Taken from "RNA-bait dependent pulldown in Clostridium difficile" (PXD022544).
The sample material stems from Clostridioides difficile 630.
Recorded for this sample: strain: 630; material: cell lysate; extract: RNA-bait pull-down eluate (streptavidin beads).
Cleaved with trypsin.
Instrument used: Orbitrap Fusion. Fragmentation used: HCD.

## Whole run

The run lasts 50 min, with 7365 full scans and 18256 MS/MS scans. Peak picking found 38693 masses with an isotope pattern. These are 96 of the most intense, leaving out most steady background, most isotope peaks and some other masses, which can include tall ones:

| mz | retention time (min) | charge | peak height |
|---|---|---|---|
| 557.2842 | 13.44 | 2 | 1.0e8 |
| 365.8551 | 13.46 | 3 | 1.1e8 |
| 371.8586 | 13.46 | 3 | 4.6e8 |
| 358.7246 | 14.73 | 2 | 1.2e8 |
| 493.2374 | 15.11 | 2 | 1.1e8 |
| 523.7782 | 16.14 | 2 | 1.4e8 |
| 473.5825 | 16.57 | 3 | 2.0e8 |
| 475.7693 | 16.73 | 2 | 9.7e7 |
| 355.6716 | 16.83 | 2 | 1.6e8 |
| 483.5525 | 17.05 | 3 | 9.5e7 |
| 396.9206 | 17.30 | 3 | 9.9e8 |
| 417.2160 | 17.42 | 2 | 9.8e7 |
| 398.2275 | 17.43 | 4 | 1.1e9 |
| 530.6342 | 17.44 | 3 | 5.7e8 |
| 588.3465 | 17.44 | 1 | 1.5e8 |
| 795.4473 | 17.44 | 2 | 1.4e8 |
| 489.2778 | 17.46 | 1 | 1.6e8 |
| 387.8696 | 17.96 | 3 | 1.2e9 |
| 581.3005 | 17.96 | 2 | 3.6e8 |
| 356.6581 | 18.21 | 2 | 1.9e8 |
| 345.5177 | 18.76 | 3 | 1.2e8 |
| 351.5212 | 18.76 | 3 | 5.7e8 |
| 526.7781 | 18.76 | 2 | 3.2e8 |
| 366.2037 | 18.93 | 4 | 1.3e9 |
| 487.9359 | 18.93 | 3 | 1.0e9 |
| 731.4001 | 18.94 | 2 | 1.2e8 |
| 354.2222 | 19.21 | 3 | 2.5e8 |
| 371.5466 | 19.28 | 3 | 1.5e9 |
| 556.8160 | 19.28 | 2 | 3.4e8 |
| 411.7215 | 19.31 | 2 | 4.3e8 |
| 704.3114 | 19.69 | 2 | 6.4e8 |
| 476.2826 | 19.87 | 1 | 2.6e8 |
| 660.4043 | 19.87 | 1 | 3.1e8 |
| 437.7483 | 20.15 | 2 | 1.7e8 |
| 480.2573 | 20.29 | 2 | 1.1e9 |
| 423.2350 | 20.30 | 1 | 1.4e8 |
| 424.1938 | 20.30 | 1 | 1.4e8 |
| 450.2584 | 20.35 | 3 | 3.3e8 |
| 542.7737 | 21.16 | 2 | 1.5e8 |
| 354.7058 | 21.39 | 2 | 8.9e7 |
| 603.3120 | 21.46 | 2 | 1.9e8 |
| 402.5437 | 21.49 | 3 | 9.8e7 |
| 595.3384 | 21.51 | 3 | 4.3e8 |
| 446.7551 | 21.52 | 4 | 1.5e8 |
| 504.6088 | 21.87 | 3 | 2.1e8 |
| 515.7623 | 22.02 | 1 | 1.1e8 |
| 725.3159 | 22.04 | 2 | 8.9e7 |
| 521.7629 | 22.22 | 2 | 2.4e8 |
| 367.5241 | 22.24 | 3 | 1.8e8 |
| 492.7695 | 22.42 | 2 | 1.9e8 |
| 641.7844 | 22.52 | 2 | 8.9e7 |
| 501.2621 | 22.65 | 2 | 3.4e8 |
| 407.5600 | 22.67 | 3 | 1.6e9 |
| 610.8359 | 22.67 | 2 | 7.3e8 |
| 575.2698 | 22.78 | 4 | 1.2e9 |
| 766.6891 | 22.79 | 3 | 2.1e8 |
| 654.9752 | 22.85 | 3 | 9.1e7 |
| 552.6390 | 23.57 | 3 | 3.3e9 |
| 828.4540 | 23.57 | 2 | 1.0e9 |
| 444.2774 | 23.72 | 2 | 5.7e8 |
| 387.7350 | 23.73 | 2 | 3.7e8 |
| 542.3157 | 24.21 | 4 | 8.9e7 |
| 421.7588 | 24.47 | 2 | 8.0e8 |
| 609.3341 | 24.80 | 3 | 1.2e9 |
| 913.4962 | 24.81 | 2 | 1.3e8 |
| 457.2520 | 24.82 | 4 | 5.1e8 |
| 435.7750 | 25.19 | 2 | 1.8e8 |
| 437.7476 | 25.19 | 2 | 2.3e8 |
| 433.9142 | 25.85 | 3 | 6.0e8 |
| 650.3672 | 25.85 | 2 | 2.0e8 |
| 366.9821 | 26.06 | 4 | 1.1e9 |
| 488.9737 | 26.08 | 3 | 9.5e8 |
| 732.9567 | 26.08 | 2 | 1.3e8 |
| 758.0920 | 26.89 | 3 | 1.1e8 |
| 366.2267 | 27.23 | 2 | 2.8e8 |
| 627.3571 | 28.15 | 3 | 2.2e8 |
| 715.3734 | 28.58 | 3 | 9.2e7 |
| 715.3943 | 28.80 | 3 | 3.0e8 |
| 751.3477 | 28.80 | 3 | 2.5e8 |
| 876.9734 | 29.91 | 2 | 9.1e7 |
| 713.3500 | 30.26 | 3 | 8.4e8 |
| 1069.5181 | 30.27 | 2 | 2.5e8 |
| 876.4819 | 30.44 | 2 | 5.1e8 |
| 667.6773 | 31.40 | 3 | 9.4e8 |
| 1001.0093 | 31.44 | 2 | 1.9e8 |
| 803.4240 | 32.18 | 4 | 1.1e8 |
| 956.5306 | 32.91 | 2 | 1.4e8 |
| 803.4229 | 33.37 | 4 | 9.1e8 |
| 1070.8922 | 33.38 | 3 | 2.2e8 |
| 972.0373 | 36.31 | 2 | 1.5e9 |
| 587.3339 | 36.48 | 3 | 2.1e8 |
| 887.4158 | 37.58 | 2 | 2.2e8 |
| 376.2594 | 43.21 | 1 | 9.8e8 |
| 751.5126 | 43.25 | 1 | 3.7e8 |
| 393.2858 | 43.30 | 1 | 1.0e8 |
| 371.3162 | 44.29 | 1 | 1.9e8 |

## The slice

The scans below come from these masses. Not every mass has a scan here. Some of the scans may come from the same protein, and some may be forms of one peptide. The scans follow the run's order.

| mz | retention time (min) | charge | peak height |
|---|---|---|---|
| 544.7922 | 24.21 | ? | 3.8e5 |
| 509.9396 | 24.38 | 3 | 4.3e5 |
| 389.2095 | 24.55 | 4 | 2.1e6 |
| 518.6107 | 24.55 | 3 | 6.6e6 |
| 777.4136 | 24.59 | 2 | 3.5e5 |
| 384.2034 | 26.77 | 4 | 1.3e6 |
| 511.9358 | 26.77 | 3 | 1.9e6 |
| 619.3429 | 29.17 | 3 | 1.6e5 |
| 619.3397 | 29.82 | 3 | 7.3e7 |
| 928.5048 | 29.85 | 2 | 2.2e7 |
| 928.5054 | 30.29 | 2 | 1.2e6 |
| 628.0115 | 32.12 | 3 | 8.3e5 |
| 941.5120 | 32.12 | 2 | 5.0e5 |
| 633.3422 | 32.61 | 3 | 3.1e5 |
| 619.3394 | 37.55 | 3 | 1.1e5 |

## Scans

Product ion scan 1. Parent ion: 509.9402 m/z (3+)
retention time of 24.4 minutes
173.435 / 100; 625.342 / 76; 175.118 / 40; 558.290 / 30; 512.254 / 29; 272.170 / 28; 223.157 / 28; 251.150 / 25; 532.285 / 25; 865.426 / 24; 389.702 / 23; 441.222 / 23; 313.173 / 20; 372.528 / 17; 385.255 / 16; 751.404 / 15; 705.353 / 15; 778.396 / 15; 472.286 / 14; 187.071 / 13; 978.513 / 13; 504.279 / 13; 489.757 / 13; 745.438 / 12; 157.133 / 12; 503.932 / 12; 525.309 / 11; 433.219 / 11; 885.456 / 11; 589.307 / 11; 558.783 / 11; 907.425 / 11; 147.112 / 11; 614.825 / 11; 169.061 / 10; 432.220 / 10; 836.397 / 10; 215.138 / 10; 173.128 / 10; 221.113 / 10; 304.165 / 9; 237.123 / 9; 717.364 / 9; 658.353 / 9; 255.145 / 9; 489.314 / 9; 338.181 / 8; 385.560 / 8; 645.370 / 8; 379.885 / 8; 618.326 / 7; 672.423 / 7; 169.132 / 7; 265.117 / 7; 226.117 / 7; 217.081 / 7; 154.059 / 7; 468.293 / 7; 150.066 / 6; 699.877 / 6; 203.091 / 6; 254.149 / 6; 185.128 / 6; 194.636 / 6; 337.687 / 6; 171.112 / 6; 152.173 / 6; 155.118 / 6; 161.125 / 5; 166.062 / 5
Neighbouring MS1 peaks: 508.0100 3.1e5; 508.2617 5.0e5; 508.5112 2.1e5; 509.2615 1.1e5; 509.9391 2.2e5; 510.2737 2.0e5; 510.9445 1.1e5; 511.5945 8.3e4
Marked peaks: 157.133 int(IA-CO); 169.061 b2-H2O; 171.112 int(GL); 175.118 y1; 185.128 int(IA); 187.071 b2; 221.113 y3^2; 223.157 int(LH-CO); 251.150 int(LH); 304.165 y2; 313.173 y5^2; 338.181 int(HIS); 389.702 y6^2; 433.219 y7^2; 441.222 y3; 489.757 y8^2; 503.932 p-H2O^3; 512.254 y4; 532.285 b5-H2O; 558.290 y9^2; 614.825 y10^2; 625.342 y5; 645.370 b6-H2O; 699.877 y12^2; 778.396 y6; 865.426 y7; 885.456 b8-H2O; 978.513 y8
Match: EGLLHISH(ox)IAHER [highly likely, 90%]

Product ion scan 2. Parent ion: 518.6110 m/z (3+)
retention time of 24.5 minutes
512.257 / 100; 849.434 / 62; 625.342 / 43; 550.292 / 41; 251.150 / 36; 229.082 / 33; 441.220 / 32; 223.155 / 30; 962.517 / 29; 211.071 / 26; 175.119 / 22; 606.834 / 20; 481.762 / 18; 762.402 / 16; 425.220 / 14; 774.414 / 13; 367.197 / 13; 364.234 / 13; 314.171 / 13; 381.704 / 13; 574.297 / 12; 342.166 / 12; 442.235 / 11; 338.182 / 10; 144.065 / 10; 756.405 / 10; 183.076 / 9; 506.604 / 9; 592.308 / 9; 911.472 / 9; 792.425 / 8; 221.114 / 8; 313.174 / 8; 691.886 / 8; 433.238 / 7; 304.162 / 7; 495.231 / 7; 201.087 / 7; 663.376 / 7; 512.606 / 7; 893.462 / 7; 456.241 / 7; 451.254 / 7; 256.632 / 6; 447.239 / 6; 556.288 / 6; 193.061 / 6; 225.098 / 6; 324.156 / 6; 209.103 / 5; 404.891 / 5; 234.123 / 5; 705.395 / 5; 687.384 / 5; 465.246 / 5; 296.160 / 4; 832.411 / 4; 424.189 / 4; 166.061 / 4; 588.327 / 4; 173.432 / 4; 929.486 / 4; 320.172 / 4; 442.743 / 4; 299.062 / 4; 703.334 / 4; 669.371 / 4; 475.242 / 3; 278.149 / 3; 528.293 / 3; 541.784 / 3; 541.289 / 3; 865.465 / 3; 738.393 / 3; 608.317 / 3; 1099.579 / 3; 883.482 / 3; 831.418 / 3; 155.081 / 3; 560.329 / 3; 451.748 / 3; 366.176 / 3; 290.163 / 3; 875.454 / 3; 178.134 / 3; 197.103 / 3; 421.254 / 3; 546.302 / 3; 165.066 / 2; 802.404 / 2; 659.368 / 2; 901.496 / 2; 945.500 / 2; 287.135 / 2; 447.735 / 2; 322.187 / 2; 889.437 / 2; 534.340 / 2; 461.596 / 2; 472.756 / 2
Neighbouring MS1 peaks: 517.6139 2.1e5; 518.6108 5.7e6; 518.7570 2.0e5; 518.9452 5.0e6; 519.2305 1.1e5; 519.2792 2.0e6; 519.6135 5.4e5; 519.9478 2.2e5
Compared with scan 1, this peptide measures about 26.01 Da heavier. Recurring here: scan 1's y1, y2, y3, y3^2, y4, y5 and y5^2.
Marked peaks: 144.065 a1; 175.119 y1; 197.103 int(SH-CO); 201.087 a2; 209.103 int(AH); 211.071 b2-H2O; 221.114 y3^2; 223.155 int(LH-CO); 225.098 int(SH); 229.082 b2; 251.150 int(LH); 256.632 y4^2; 287.135 y2-NH3; 304.162 y2; 313.174 y5^2; 314.171 a3; 320.172 int(HIS-H2O); 322.187 int(HIA); 324.156 b3-H2O; 338.182 int(HIS); 342.166 b3; 364.234 int(LLH); 381.704 y6^2; 404.891 y10^3; 421.254 int(GLLH); 425.220 y7^2; 441.220 y3; 456.241 b8-H2O^2; 461.596 y12^3; 465.246 b8^2; 472.756 y8-H2O^2; 475.242 int(HISH); 481.762 y8^2; 495.231 y4-NH3; 512.257 y4; 512.606 p-H2O^3; 541.289 y9-H2O^2; 541.784 y9-NH3^2; 550.292 y9^2; 574.297 b5-H2O; 592.308 b5; 606.834 y10^2; 608.317 y5-NH3; 625.342 y5; 663.376 y11^2; 687.384 b6-H2O; 691.886 y12^2; 705.395 b6; 762.402 y6; 774.414 b7-H2O; 792.425 b7; 831.418 y7-H2O; 832.411 y7-NH3; 849.434 y7; 901.496 a8; 911.472 b8-H2O; 929.486 b8; 962.517 y8; 1099.579 y9
Match: (ac)-EGLLHISHIAHER [highly likely, 90%]

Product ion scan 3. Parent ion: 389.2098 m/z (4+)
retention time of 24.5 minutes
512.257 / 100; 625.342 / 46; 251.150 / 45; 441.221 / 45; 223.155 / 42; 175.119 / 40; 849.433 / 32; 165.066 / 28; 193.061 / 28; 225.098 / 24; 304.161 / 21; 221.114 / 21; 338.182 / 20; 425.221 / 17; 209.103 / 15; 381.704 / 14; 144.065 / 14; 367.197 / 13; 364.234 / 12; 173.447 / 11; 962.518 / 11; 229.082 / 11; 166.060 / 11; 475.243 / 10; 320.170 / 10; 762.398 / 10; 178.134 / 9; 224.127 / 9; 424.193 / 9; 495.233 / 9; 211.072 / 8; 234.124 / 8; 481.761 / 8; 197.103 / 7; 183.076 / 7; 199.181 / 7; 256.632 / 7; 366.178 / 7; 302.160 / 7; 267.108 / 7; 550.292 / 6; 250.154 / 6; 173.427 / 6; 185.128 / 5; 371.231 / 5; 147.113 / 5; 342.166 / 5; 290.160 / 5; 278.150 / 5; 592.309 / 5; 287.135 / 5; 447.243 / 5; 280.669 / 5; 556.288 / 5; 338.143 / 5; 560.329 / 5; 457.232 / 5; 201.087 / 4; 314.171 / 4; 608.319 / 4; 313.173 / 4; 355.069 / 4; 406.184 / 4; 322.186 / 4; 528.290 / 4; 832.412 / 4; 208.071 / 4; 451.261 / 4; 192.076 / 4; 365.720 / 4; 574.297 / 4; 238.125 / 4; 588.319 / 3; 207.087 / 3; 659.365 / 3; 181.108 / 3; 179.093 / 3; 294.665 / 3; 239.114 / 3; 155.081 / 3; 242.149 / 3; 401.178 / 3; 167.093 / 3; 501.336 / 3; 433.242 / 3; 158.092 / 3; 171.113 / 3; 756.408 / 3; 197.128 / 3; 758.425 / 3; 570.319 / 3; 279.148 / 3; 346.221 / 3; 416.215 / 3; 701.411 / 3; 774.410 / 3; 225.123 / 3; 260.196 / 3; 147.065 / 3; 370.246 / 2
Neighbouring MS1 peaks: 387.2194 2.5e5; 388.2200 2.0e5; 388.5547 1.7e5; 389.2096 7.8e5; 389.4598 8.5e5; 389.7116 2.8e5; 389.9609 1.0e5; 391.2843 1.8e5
Same neutral mass as scan 2, in a different charge state and at about the same time. The peaks in common include that scan's y5^2, y6, y6^2, y7, y7^2, y8, y8^2 and y9^2.
Marked peaks: 144.065 a1; 158.092 y1-NH3; 171.113 int(GL); 175.119 y1; 181.108 int(AH-CO); 185.128 int(IA); 197.103 int(SH-CO); 201.087 a2; 207.087 int(SH-H2O); 209.103 int(AH); 211.072 b2-H2O; 221.114 y3^2; 223.155 int(LH-CO); 225.098 int(SH); 229.082 b2; 239.114 int(HE-CO); 251.150 int(LH); 256.632 y4^2; 267.108 int(HE); 287.135 y2-NH3; 304.161 y2; 313.173 y5^2; 314.171 a3; 320.170 int(HIS-H2O); 322.186 int(HIA); 338.143 int(AHE); 338.182 int(HIS); 342.166 b3; 364.234 int(LLH); 367.197 y9^3; 381.704 y6^2; 416.215 y7-H2O^2; 424.193 y3-NH3; 425.221 y7^2; 441.221 y3; 475.243 int(HISH); 481.761 y8^2; 495.233 y4-NH3; 512.257 y4; 550.292 y9^2; 574.297 b5-H2O; 592.309 b5; 608.319 y5-NH3; 625.342 y5; 762.398 y6; 774.410 b7-H2O; 832.412 y7-NH3; 849.433 y7; 962.518 y8
Match: (ac)-EGLLHISHIAHER [highly likely, 90%]

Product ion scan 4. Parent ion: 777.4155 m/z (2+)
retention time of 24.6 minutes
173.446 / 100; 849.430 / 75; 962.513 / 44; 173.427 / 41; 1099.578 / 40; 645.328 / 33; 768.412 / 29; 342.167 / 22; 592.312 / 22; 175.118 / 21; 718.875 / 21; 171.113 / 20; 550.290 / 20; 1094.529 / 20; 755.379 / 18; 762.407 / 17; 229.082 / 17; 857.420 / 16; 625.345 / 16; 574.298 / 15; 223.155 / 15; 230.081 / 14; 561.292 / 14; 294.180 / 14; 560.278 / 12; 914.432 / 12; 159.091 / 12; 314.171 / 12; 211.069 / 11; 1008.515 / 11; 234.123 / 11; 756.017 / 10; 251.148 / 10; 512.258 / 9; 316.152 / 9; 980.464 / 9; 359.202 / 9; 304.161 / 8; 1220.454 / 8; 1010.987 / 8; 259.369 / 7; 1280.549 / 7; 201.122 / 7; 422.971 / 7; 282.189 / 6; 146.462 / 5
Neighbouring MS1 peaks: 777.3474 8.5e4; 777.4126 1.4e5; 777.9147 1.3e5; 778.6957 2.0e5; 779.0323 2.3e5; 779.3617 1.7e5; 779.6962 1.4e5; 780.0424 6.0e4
The same neutral mass as scan 2, in a different charge state and at about the same time. The peaks in common include that scan's y2, y4, y5, y6, y7, y8, y9 and y9^2.
Marked peaks: 171.113 int(GL); 175.118 y1; 201.122 int(IS); 211.069 b2-H2O; 223.155 int(LH-CO); 229.082 b2; 251.148 int(LH); 304.161 y2; 314.171 a3; 342.167 b3; 512.258 y4; 550.290 y9^2; 574.298 b5-H2O; 592.312 b5; 625.345 y5; 762.407 y6; 768.412 p-H2O^2; 849.430 y7; 962.513 y8; 1099.578 y9
Match: (ac)-EGLLHISHIAHER [more likely than not, 80%]; other [less likely, 20%]

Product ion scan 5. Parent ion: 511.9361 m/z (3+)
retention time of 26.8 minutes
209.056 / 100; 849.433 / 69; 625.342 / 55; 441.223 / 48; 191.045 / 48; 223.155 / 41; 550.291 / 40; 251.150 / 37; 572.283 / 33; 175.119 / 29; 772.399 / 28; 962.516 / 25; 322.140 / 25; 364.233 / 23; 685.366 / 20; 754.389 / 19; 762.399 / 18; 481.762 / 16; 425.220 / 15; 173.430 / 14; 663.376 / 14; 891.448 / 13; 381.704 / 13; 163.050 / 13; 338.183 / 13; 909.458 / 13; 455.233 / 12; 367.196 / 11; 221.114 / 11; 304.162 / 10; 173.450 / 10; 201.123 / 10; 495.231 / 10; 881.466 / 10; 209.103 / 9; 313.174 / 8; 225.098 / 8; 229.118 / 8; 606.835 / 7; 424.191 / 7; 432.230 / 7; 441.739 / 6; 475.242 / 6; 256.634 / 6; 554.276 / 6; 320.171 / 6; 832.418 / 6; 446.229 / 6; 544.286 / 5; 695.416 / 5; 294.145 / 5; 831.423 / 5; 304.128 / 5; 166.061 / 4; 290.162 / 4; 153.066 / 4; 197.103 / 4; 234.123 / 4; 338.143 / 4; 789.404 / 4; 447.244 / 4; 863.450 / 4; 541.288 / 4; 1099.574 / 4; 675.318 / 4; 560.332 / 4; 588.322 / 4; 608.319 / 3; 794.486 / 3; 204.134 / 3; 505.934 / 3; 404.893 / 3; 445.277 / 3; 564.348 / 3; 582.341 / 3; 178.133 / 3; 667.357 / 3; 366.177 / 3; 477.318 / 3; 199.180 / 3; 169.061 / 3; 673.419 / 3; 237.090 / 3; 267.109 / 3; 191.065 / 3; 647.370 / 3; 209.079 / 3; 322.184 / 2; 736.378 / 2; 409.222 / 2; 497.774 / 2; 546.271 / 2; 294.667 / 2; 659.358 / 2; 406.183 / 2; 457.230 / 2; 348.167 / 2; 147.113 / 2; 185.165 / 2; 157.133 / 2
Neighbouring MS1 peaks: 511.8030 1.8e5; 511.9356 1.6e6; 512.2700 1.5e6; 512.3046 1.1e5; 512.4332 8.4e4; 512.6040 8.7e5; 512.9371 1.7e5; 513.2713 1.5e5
Compared with scan 1, this peptide measures about 5.99 Da heavier. Shared peaks include scan 1's y1, y2, y3, y3^2, y5 and y5^2.
Marked peaks: 175.119 y1; 191.045 b2-H2O; 197.103 int(SH-CO); 201.123 int(IS); 209.056 b2; 209.103 int(AH); 221.114 y3^2; 223.155 int(LH-CO); 225.098 int(SH); 251.150 int(LH); 256.634 y4^2; 267.109 int(HE); 294.145 a3; 304.128 b3-H2O; 304.162 y2; 313.174 y5^2; 320.171 int(HIS-H2O); 322.140 b3; 338.143 int(AHE); 338.183 int(HIS); 364.233 int(LLH); 381.704 y6^2; 404.893 y10^3; 409.222 int(SHIA); 424.191 y3-NH3; 425.220 y7^2; 441.223 y3; 446.229 b8-H2O^2; 455.233 b8^2; 475.242 int(HISH); 477.318 int(LLHI); 481.762 y8^2; 495.231 y4-NH3; 505.934 p-H2O^3; 541.288 y9-H2O^2; 544.286 a5; 550.291 y9^2; 554.276 b5-H2O; 572.283 b5; 606.835 y10^2; 608.319 y5-NH3; 625.342 y5; 663.376 y11^2; 667.357 b6-H2O; 685.366 b6; 754.389 b7-H2O; 762.399 y6; 772.399 b7; 831.423 y7-H2O; 832.418 y7-NH3; 849.433 y7; 881.466 a8; 891.448 b8-H2O; 909.458 b8; 962.516 y8; 1099.574 y9
Match: EGLLHISHIAHER with a sodium ion in place of a proton (+21.982 Da); the site is not settled [highly likely, 90%]

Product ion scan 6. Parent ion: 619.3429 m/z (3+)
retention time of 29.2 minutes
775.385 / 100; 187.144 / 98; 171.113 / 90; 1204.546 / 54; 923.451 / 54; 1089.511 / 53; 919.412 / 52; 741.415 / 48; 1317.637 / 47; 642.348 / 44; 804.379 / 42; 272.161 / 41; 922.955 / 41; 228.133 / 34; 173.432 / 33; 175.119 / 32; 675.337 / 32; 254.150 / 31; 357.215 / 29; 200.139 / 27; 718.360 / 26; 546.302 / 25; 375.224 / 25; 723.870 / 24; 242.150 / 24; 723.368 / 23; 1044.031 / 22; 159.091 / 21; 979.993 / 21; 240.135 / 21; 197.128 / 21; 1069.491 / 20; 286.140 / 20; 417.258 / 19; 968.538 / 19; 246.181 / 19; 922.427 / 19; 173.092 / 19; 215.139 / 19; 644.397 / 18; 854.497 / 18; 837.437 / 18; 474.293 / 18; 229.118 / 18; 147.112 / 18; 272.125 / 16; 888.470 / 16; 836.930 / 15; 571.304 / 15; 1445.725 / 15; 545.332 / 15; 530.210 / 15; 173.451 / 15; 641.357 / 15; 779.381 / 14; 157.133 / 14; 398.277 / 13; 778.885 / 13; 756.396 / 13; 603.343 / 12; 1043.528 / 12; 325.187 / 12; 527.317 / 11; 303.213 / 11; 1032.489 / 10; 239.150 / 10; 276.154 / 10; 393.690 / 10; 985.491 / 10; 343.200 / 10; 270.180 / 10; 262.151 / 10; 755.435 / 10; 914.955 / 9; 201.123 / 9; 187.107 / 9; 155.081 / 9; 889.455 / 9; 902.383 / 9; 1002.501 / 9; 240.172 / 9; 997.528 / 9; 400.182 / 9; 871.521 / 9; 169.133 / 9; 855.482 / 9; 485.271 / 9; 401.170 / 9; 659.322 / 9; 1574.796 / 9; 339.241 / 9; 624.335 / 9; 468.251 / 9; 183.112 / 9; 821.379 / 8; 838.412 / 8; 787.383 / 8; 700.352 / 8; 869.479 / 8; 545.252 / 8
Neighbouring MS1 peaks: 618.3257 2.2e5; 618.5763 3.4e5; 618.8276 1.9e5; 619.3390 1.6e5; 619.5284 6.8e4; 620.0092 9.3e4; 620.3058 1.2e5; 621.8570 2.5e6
Marked peaks: 147.112 y1; 171.113 b2; 246.181 y2; 286.140 int(IGD); 357.215 y3-H2O; 375.224 y3; 398.277 b4; 400.182 int(NIGD); 401.170 int(GDEV); 474.293 y4; 527.317 b5; 603.343 y5; 624.335 b6-H2O; 642.348 b6; 700.352 y6-H2O; 718.360 y6; 741.415 b7; 775.385 y7; 854.497 b8; 888.470 y8; 968.538 b9; 985.491 y9-NH3; 1002.501 y9
Match: VAKVEDVLNIGDEVEVK [highly likely, 90%]

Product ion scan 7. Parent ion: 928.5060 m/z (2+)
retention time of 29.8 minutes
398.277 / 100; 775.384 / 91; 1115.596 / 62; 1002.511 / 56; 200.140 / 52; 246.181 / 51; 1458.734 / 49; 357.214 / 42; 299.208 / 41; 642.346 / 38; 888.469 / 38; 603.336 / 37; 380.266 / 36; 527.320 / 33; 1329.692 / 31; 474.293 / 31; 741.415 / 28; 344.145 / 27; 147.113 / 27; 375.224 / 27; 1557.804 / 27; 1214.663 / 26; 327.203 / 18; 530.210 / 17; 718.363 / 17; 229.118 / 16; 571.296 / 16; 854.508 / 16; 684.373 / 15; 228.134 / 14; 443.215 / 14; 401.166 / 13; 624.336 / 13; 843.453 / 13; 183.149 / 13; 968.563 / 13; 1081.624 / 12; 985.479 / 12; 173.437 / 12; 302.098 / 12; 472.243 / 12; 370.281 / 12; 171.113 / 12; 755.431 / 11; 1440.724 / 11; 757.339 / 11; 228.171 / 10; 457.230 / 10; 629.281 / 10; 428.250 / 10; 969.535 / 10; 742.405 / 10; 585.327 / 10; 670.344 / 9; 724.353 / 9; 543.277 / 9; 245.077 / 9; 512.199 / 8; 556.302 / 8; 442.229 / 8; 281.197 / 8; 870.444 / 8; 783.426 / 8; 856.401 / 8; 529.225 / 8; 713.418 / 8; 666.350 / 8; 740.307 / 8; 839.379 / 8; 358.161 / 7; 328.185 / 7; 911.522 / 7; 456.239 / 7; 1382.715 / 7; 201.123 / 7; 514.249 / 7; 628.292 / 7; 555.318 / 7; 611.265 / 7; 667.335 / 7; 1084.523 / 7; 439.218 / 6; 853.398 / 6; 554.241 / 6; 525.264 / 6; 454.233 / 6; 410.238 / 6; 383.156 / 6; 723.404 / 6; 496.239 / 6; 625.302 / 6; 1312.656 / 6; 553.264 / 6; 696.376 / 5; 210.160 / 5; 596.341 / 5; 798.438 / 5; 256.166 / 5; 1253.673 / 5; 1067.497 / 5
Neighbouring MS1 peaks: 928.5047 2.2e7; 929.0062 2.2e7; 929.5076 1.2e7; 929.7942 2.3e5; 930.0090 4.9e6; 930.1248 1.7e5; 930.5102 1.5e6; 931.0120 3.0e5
Same neutral mass as scan 6, at another charge. The peaks in common include that scan's y2, y3, y4, y5, y6, y7, y8 and y9.
Marked peaks: 147.113 y1; 171.113 b2; 200.140 int(AK); 201.123 int(VE-CO); 228.134 int(LN); 228.171 y2-H2O; 229.118 int(VE); 245.077 int(ED); 246.181 y2; 281.197 b3-H2O; 299.208 b3; 302.098 int(GDE); 327.203 int(VLN); 328.185 int(DVL); 344.145 int(VED); 357.214 y3-H2O; 358.161 int(EVE); 370.281 a4; 375.224 y3; 380.266 b4-H2O; 398.277 b4; 401.166 int(GDEV); 428.250 int(AKVE); 442.229 int(DVLN); 443.215 int(VEDV); 457.230 int(EDVL); 472.243 int(KVED); 474.293 y4; 527.320 b5; 585.327 y5-H2O; 603.336 y5; 624.336 b6-H2O; 642.346 b6; 713.418 a7; 718.363 y6; 723.404 b7-H2O; 741.415 b7; 775.384 y7; 843.453 y15^2; 888.469 y8; 985.479 y9-NH3; 1002.511 y9; 1081.624 b10; 1115.596 y10; 1214.663 y11; 1253.673 b12; 1312.656 y12-NH3; 1329.692 y12; 1382.715 b13; 1440.724 y13-H2O; 1458.734 y13; 1557.804 y14
Match: VAKVEDVLNIGDEVEVK [almost certain, 99%]

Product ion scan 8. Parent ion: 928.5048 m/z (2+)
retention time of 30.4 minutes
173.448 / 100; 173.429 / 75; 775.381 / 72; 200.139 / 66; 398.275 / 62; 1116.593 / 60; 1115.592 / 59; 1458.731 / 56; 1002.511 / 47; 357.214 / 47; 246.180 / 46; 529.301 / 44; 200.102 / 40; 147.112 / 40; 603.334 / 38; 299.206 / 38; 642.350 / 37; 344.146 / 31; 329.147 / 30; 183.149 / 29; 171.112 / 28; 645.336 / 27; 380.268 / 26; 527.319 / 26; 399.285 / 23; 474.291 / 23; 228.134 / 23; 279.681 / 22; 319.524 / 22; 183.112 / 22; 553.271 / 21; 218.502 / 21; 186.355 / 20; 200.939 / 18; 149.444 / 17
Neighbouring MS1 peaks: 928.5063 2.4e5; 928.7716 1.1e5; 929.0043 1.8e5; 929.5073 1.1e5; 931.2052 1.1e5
The same precursor as scan 7. Shared peaks include scan 7's y1, y2, y4, y5, y7, y9, y10 and y13.
Marked peaks: 147.112 y1; 171.112 b2; 200.139 int(AK); 228.134 int(LN); 246.180 y2; 299.206 b3; 344.146 int(VED); 357.214 y3-H2O; 380.268 b4-H2O; 398.275 b4; 474.291 y4; 527.319 b5; 603.334 y5; 642.350 b6; 775.381 y7; 1002.511 y9; 1115.592 y10; 1116.593 y10 13C; 1458.731 y13
Match: VAKVEDVLNIGDEVEVK [almost certain, 99%]

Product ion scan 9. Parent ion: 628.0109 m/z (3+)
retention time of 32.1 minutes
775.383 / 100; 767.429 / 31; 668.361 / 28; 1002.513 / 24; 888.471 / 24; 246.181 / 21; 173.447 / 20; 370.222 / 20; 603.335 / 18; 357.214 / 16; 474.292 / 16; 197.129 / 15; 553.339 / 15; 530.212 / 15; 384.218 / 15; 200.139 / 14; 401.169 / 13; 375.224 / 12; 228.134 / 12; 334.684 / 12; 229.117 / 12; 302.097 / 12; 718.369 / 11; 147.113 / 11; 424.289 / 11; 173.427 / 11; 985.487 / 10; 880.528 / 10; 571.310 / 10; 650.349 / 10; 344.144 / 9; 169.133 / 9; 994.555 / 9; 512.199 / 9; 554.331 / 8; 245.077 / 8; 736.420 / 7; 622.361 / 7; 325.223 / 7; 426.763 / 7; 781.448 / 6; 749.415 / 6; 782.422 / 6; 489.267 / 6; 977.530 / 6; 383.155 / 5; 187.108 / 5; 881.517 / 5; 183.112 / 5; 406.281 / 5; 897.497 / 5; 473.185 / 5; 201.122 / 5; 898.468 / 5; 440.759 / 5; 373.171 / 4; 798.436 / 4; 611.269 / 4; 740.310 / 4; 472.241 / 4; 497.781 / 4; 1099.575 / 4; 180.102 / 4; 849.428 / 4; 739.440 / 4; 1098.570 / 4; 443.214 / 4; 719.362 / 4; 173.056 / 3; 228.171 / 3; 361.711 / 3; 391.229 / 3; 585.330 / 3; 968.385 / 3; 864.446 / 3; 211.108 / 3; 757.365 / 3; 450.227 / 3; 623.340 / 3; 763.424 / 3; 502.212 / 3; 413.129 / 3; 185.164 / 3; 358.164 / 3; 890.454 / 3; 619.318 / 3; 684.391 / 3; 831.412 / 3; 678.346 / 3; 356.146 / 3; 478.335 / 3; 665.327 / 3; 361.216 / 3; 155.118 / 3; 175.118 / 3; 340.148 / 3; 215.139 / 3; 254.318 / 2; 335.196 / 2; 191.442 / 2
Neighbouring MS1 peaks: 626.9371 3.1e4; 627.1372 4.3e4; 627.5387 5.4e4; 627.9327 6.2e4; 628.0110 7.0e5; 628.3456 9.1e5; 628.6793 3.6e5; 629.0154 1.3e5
Relative to scan 6, the neutral mass is about 26.00 Da heavier. The peaks in common include scan 6's y2, y3, y4, y5, y6, y7, y8 and y9. Shifted by that mass: that scan's b4 to 424.289, b6 to 668.361, b7 to 767.429, b9 to 994.555.
Marked peaks: 147.113 y1; 169.133 a2; 173.056 int(GD); 197.129 b2; 200.139 int(AK); 201.122 int(VE-CO); 211.108 int(VE-H2O); 228.134 int(LN); 228.171 y2-H2O; 229.117 int(VE); 245.077 int(ED); 246.181 y2; 302.097 int(GDE); 325.223 b3; 334.684 b6^2; 344.144 int(VED); 357.214 y3-H2O; 375.224 y3; 384.218 b7^2; 401.169 int(GDEV); 406.281 b4-H2O; 424.289 b4; 440.759 b8^2; 443.214 int(VEDV); 472.241 int(KVED); 473.185 int(DEVE); 474.292 y4; 489.267 b9-NH3^2; 497.781 b9^2; 553.339 b5; 585.330 y5-H2O; 603.335 y5; 650.349 b6-H2O; 668.361 b6; 718.369 y6; 749.415 b7-H2O; 757.365 y7-H2O; 767.429 b7; 775.383 y7; 888.471 y8; 977.530 b9-NH3; 985.487 y9-NH3; 994.555 b9; 1002.513 y9; 1098.570 y10-NH3; 1099.575 y10-NH3 13C
Match: (+26)-VAKVEDVLNIGDEVEVK [more likely than not, 70%]; other [less likely, 30%]

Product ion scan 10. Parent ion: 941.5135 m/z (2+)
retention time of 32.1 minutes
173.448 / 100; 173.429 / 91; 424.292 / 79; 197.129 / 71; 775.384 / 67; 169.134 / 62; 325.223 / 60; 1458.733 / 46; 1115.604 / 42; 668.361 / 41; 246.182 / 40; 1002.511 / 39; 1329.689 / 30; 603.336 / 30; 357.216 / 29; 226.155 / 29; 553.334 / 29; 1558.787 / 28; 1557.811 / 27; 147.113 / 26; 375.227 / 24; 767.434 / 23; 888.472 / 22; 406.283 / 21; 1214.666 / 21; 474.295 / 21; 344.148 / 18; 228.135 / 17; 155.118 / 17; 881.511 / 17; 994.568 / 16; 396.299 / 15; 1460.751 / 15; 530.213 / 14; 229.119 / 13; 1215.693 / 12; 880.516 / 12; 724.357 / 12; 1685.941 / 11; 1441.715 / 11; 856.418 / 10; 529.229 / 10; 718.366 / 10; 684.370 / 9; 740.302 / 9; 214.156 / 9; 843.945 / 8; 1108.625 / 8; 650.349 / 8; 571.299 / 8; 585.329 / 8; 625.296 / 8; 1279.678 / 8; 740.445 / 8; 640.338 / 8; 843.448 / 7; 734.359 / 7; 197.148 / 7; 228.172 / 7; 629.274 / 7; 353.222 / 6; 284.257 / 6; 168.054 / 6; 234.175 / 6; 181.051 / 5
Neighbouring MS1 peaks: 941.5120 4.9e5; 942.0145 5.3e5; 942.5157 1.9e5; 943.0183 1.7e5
Relative to scan 6, the neutral mass is about 26.01 Da heavier. Recurring here: scan 6's y2, y3, y4, y5, y6, y7, y8 and y9. Moved by the same mass: that scan's b4 to 424.292, b5 to 553.334, b6 to 668.361, b7 to 767.434, b8 to 880.516.
Marked peaks: 147.113 y1; 169.134 a2; 197.129 b2; 228.135 int(LN); 228.172 y2-H2O; 229.119 int(VE); 246.182 y2; 325.223 b3; 344.148 int(VED); 357.216 y3-H2O; 375.227 y3; 396.299 a4; 406.283 b4-H2O; 424.292 b4; 474.295 y4; 553.334 b5; 585.329 y5-H2O; 603.336 y5; 650.349 b6-H2O; 668.361 b6; 718.366 y6; 767.434 b7; 775.384 y7; 843.448 y15^2; 843.945 y15^2 13C; 880.516 b8; 888.472 y8; 994.568 b9; 1002.511 y9; 1115.604 y10; 1214.666 y11; 1279.678 b12; 1329.689 y12; 1441.715 y13-NH3; 1458.733 y13; 1557.811 y14
Match: (+26)-VAKVEDVLNIGDEVEVK [highly likely, 90%]

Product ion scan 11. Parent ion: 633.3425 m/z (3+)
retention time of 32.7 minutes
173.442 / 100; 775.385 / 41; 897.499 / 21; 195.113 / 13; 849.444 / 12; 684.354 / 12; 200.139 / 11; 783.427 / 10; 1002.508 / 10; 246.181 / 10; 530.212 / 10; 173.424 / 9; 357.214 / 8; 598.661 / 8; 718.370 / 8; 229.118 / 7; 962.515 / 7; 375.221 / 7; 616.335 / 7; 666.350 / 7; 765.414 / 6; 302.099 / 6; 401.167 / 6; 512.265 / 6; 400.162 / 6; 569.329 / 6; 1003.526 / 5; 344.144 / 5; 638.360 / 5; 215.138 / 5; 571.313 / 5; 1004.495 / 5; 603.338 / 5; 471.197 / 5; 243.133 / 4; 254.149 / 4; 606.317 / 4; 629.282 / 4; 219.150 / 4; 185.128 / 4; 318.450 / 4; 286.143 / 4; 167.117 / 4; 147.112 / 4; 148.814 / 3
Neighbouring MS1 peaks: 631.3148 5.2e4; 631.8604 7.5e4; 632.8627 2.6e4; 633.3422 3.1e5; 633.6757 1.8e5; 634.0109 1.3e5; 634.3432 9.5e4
Against scan 6, the neutral mass is about 42.00 Da heavier. Shared peaks include scan 6's y1, y2, y3, y5, y6, y7 and y9. Shifted by that mass: scan 6's b5 to 569.329, b6 to 684.354, b7 to 783.427.
Marked peaks: 147.112 y1; 185.128 a2; 195.113 b2-H2O; 246.181 y2; 302.099 int(GDE); 344.144 int(VED); 357.214 y3-H2O; 375.221 y3; 401.167 int(GDEV); 569.329 b5; 603.338 y5; 666.350 b6-H2O; 684.354 b6; 718.370 y6; 765.414 b7-H2O; 775.385 y7; 783.427 b7; 1002.508 y9
Match: (ac)-VAKVEDVLNIGDEVEVK [more likely than not, 80%]; other [less likely, 20%]

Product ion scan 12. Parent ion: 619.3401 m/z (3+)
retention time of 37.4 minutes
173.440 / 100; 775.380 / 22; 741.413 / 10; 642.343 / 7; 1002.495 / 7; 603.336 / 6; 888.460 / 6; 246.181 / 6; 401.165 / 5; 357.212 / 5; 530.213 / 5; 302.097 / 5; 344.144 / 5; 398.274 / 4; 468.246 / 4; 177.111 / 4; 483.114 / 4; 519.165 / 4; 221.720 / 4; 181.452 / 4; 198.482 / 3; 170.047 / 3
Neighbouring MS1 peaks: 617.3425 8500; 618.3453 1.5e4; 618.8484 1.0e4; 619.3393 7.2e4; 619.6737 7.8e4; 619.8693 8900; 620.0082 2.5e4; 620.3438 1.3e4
Same neutral mass as scan 7, in a different charge state, but 8 min later. The peaks in common include that scan's b4, b6, b7, y2, y5, y7, y8 and y9.
Marked peaks: 246.181 y2; 302.097 int(GDE); 344.144 int(VED); 357.212 y3-H2O; 398.274 b4; 401.165 int(GDEV); 603.336 y5; 642.343 b6; 741.413 b7; 775.380 y7; 888.460 y8; 1002.495 y9
Match: VAKVEDVLNIGDEVEVK [almost certain, 99%]

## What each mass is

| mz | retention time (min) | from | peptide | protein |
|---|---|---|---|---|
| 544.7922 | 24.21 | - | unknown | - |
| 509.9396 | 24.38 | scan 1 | EGLLHISH(ox)IAHER | pnp |
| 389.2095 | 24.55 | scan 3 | (ac)-EGLLHISHIAHER | pnp |
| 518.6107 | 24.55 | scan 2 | (ac)-EGLLHISHIAHER | pnp |
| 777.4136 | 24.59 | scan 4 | (ac)-EGLLHISHIAHER (uncertain) | pnp, if the peptide is right |
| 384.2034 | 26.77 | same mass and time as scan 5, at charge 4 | EGLLHISHIAHER with a sodium ion in place of a proton (+21.982 Da); the site is not settled | pnp |
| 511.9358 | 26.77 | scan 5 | EGLLHISHIAHER, carrying a sodium ion in place of a proton (+21.982 Da) at an undetermined site | pnp |
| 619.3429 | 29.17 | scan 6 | VAKVEDVLNIGDEVEVK | pnp |
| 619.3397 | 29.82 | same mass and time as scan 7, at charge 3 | VAKVEDVLNIGDEVEVK | pnp |
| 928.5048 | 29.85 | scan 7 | VAKVEDVLNIGDEVEVK | pnp |
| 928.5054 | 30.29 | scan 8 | VAKVEDVLNIGDEVEVK | pnp |
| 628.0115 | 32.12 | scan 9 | (+26)-VAKVEDVLNIGDEVEVK (uncertain) | pnp, if the peptide is right |
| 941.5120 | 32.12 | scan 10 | (+26)-VAKVEDVLNIGDEVEVK | pnp |
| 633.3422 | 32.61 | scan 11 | (ac)-VAKVEDVLNIGDEVEVK (uncertain) | pnp, if the peptide is right |
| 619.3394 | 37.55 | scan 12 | VAKVEDVLNIGDEVEVK | pnp |

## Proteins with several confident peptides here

- Scans 1, 2, 3, 5, 6, 7, 8, 10 and 12: 2 peptides of Polyribonucleotide nucleotidyltransferase (pnp, Q18BI4). These scans cover residues 648-677 of its 703 residues. Scans 4, 9 and 11 may belong here too.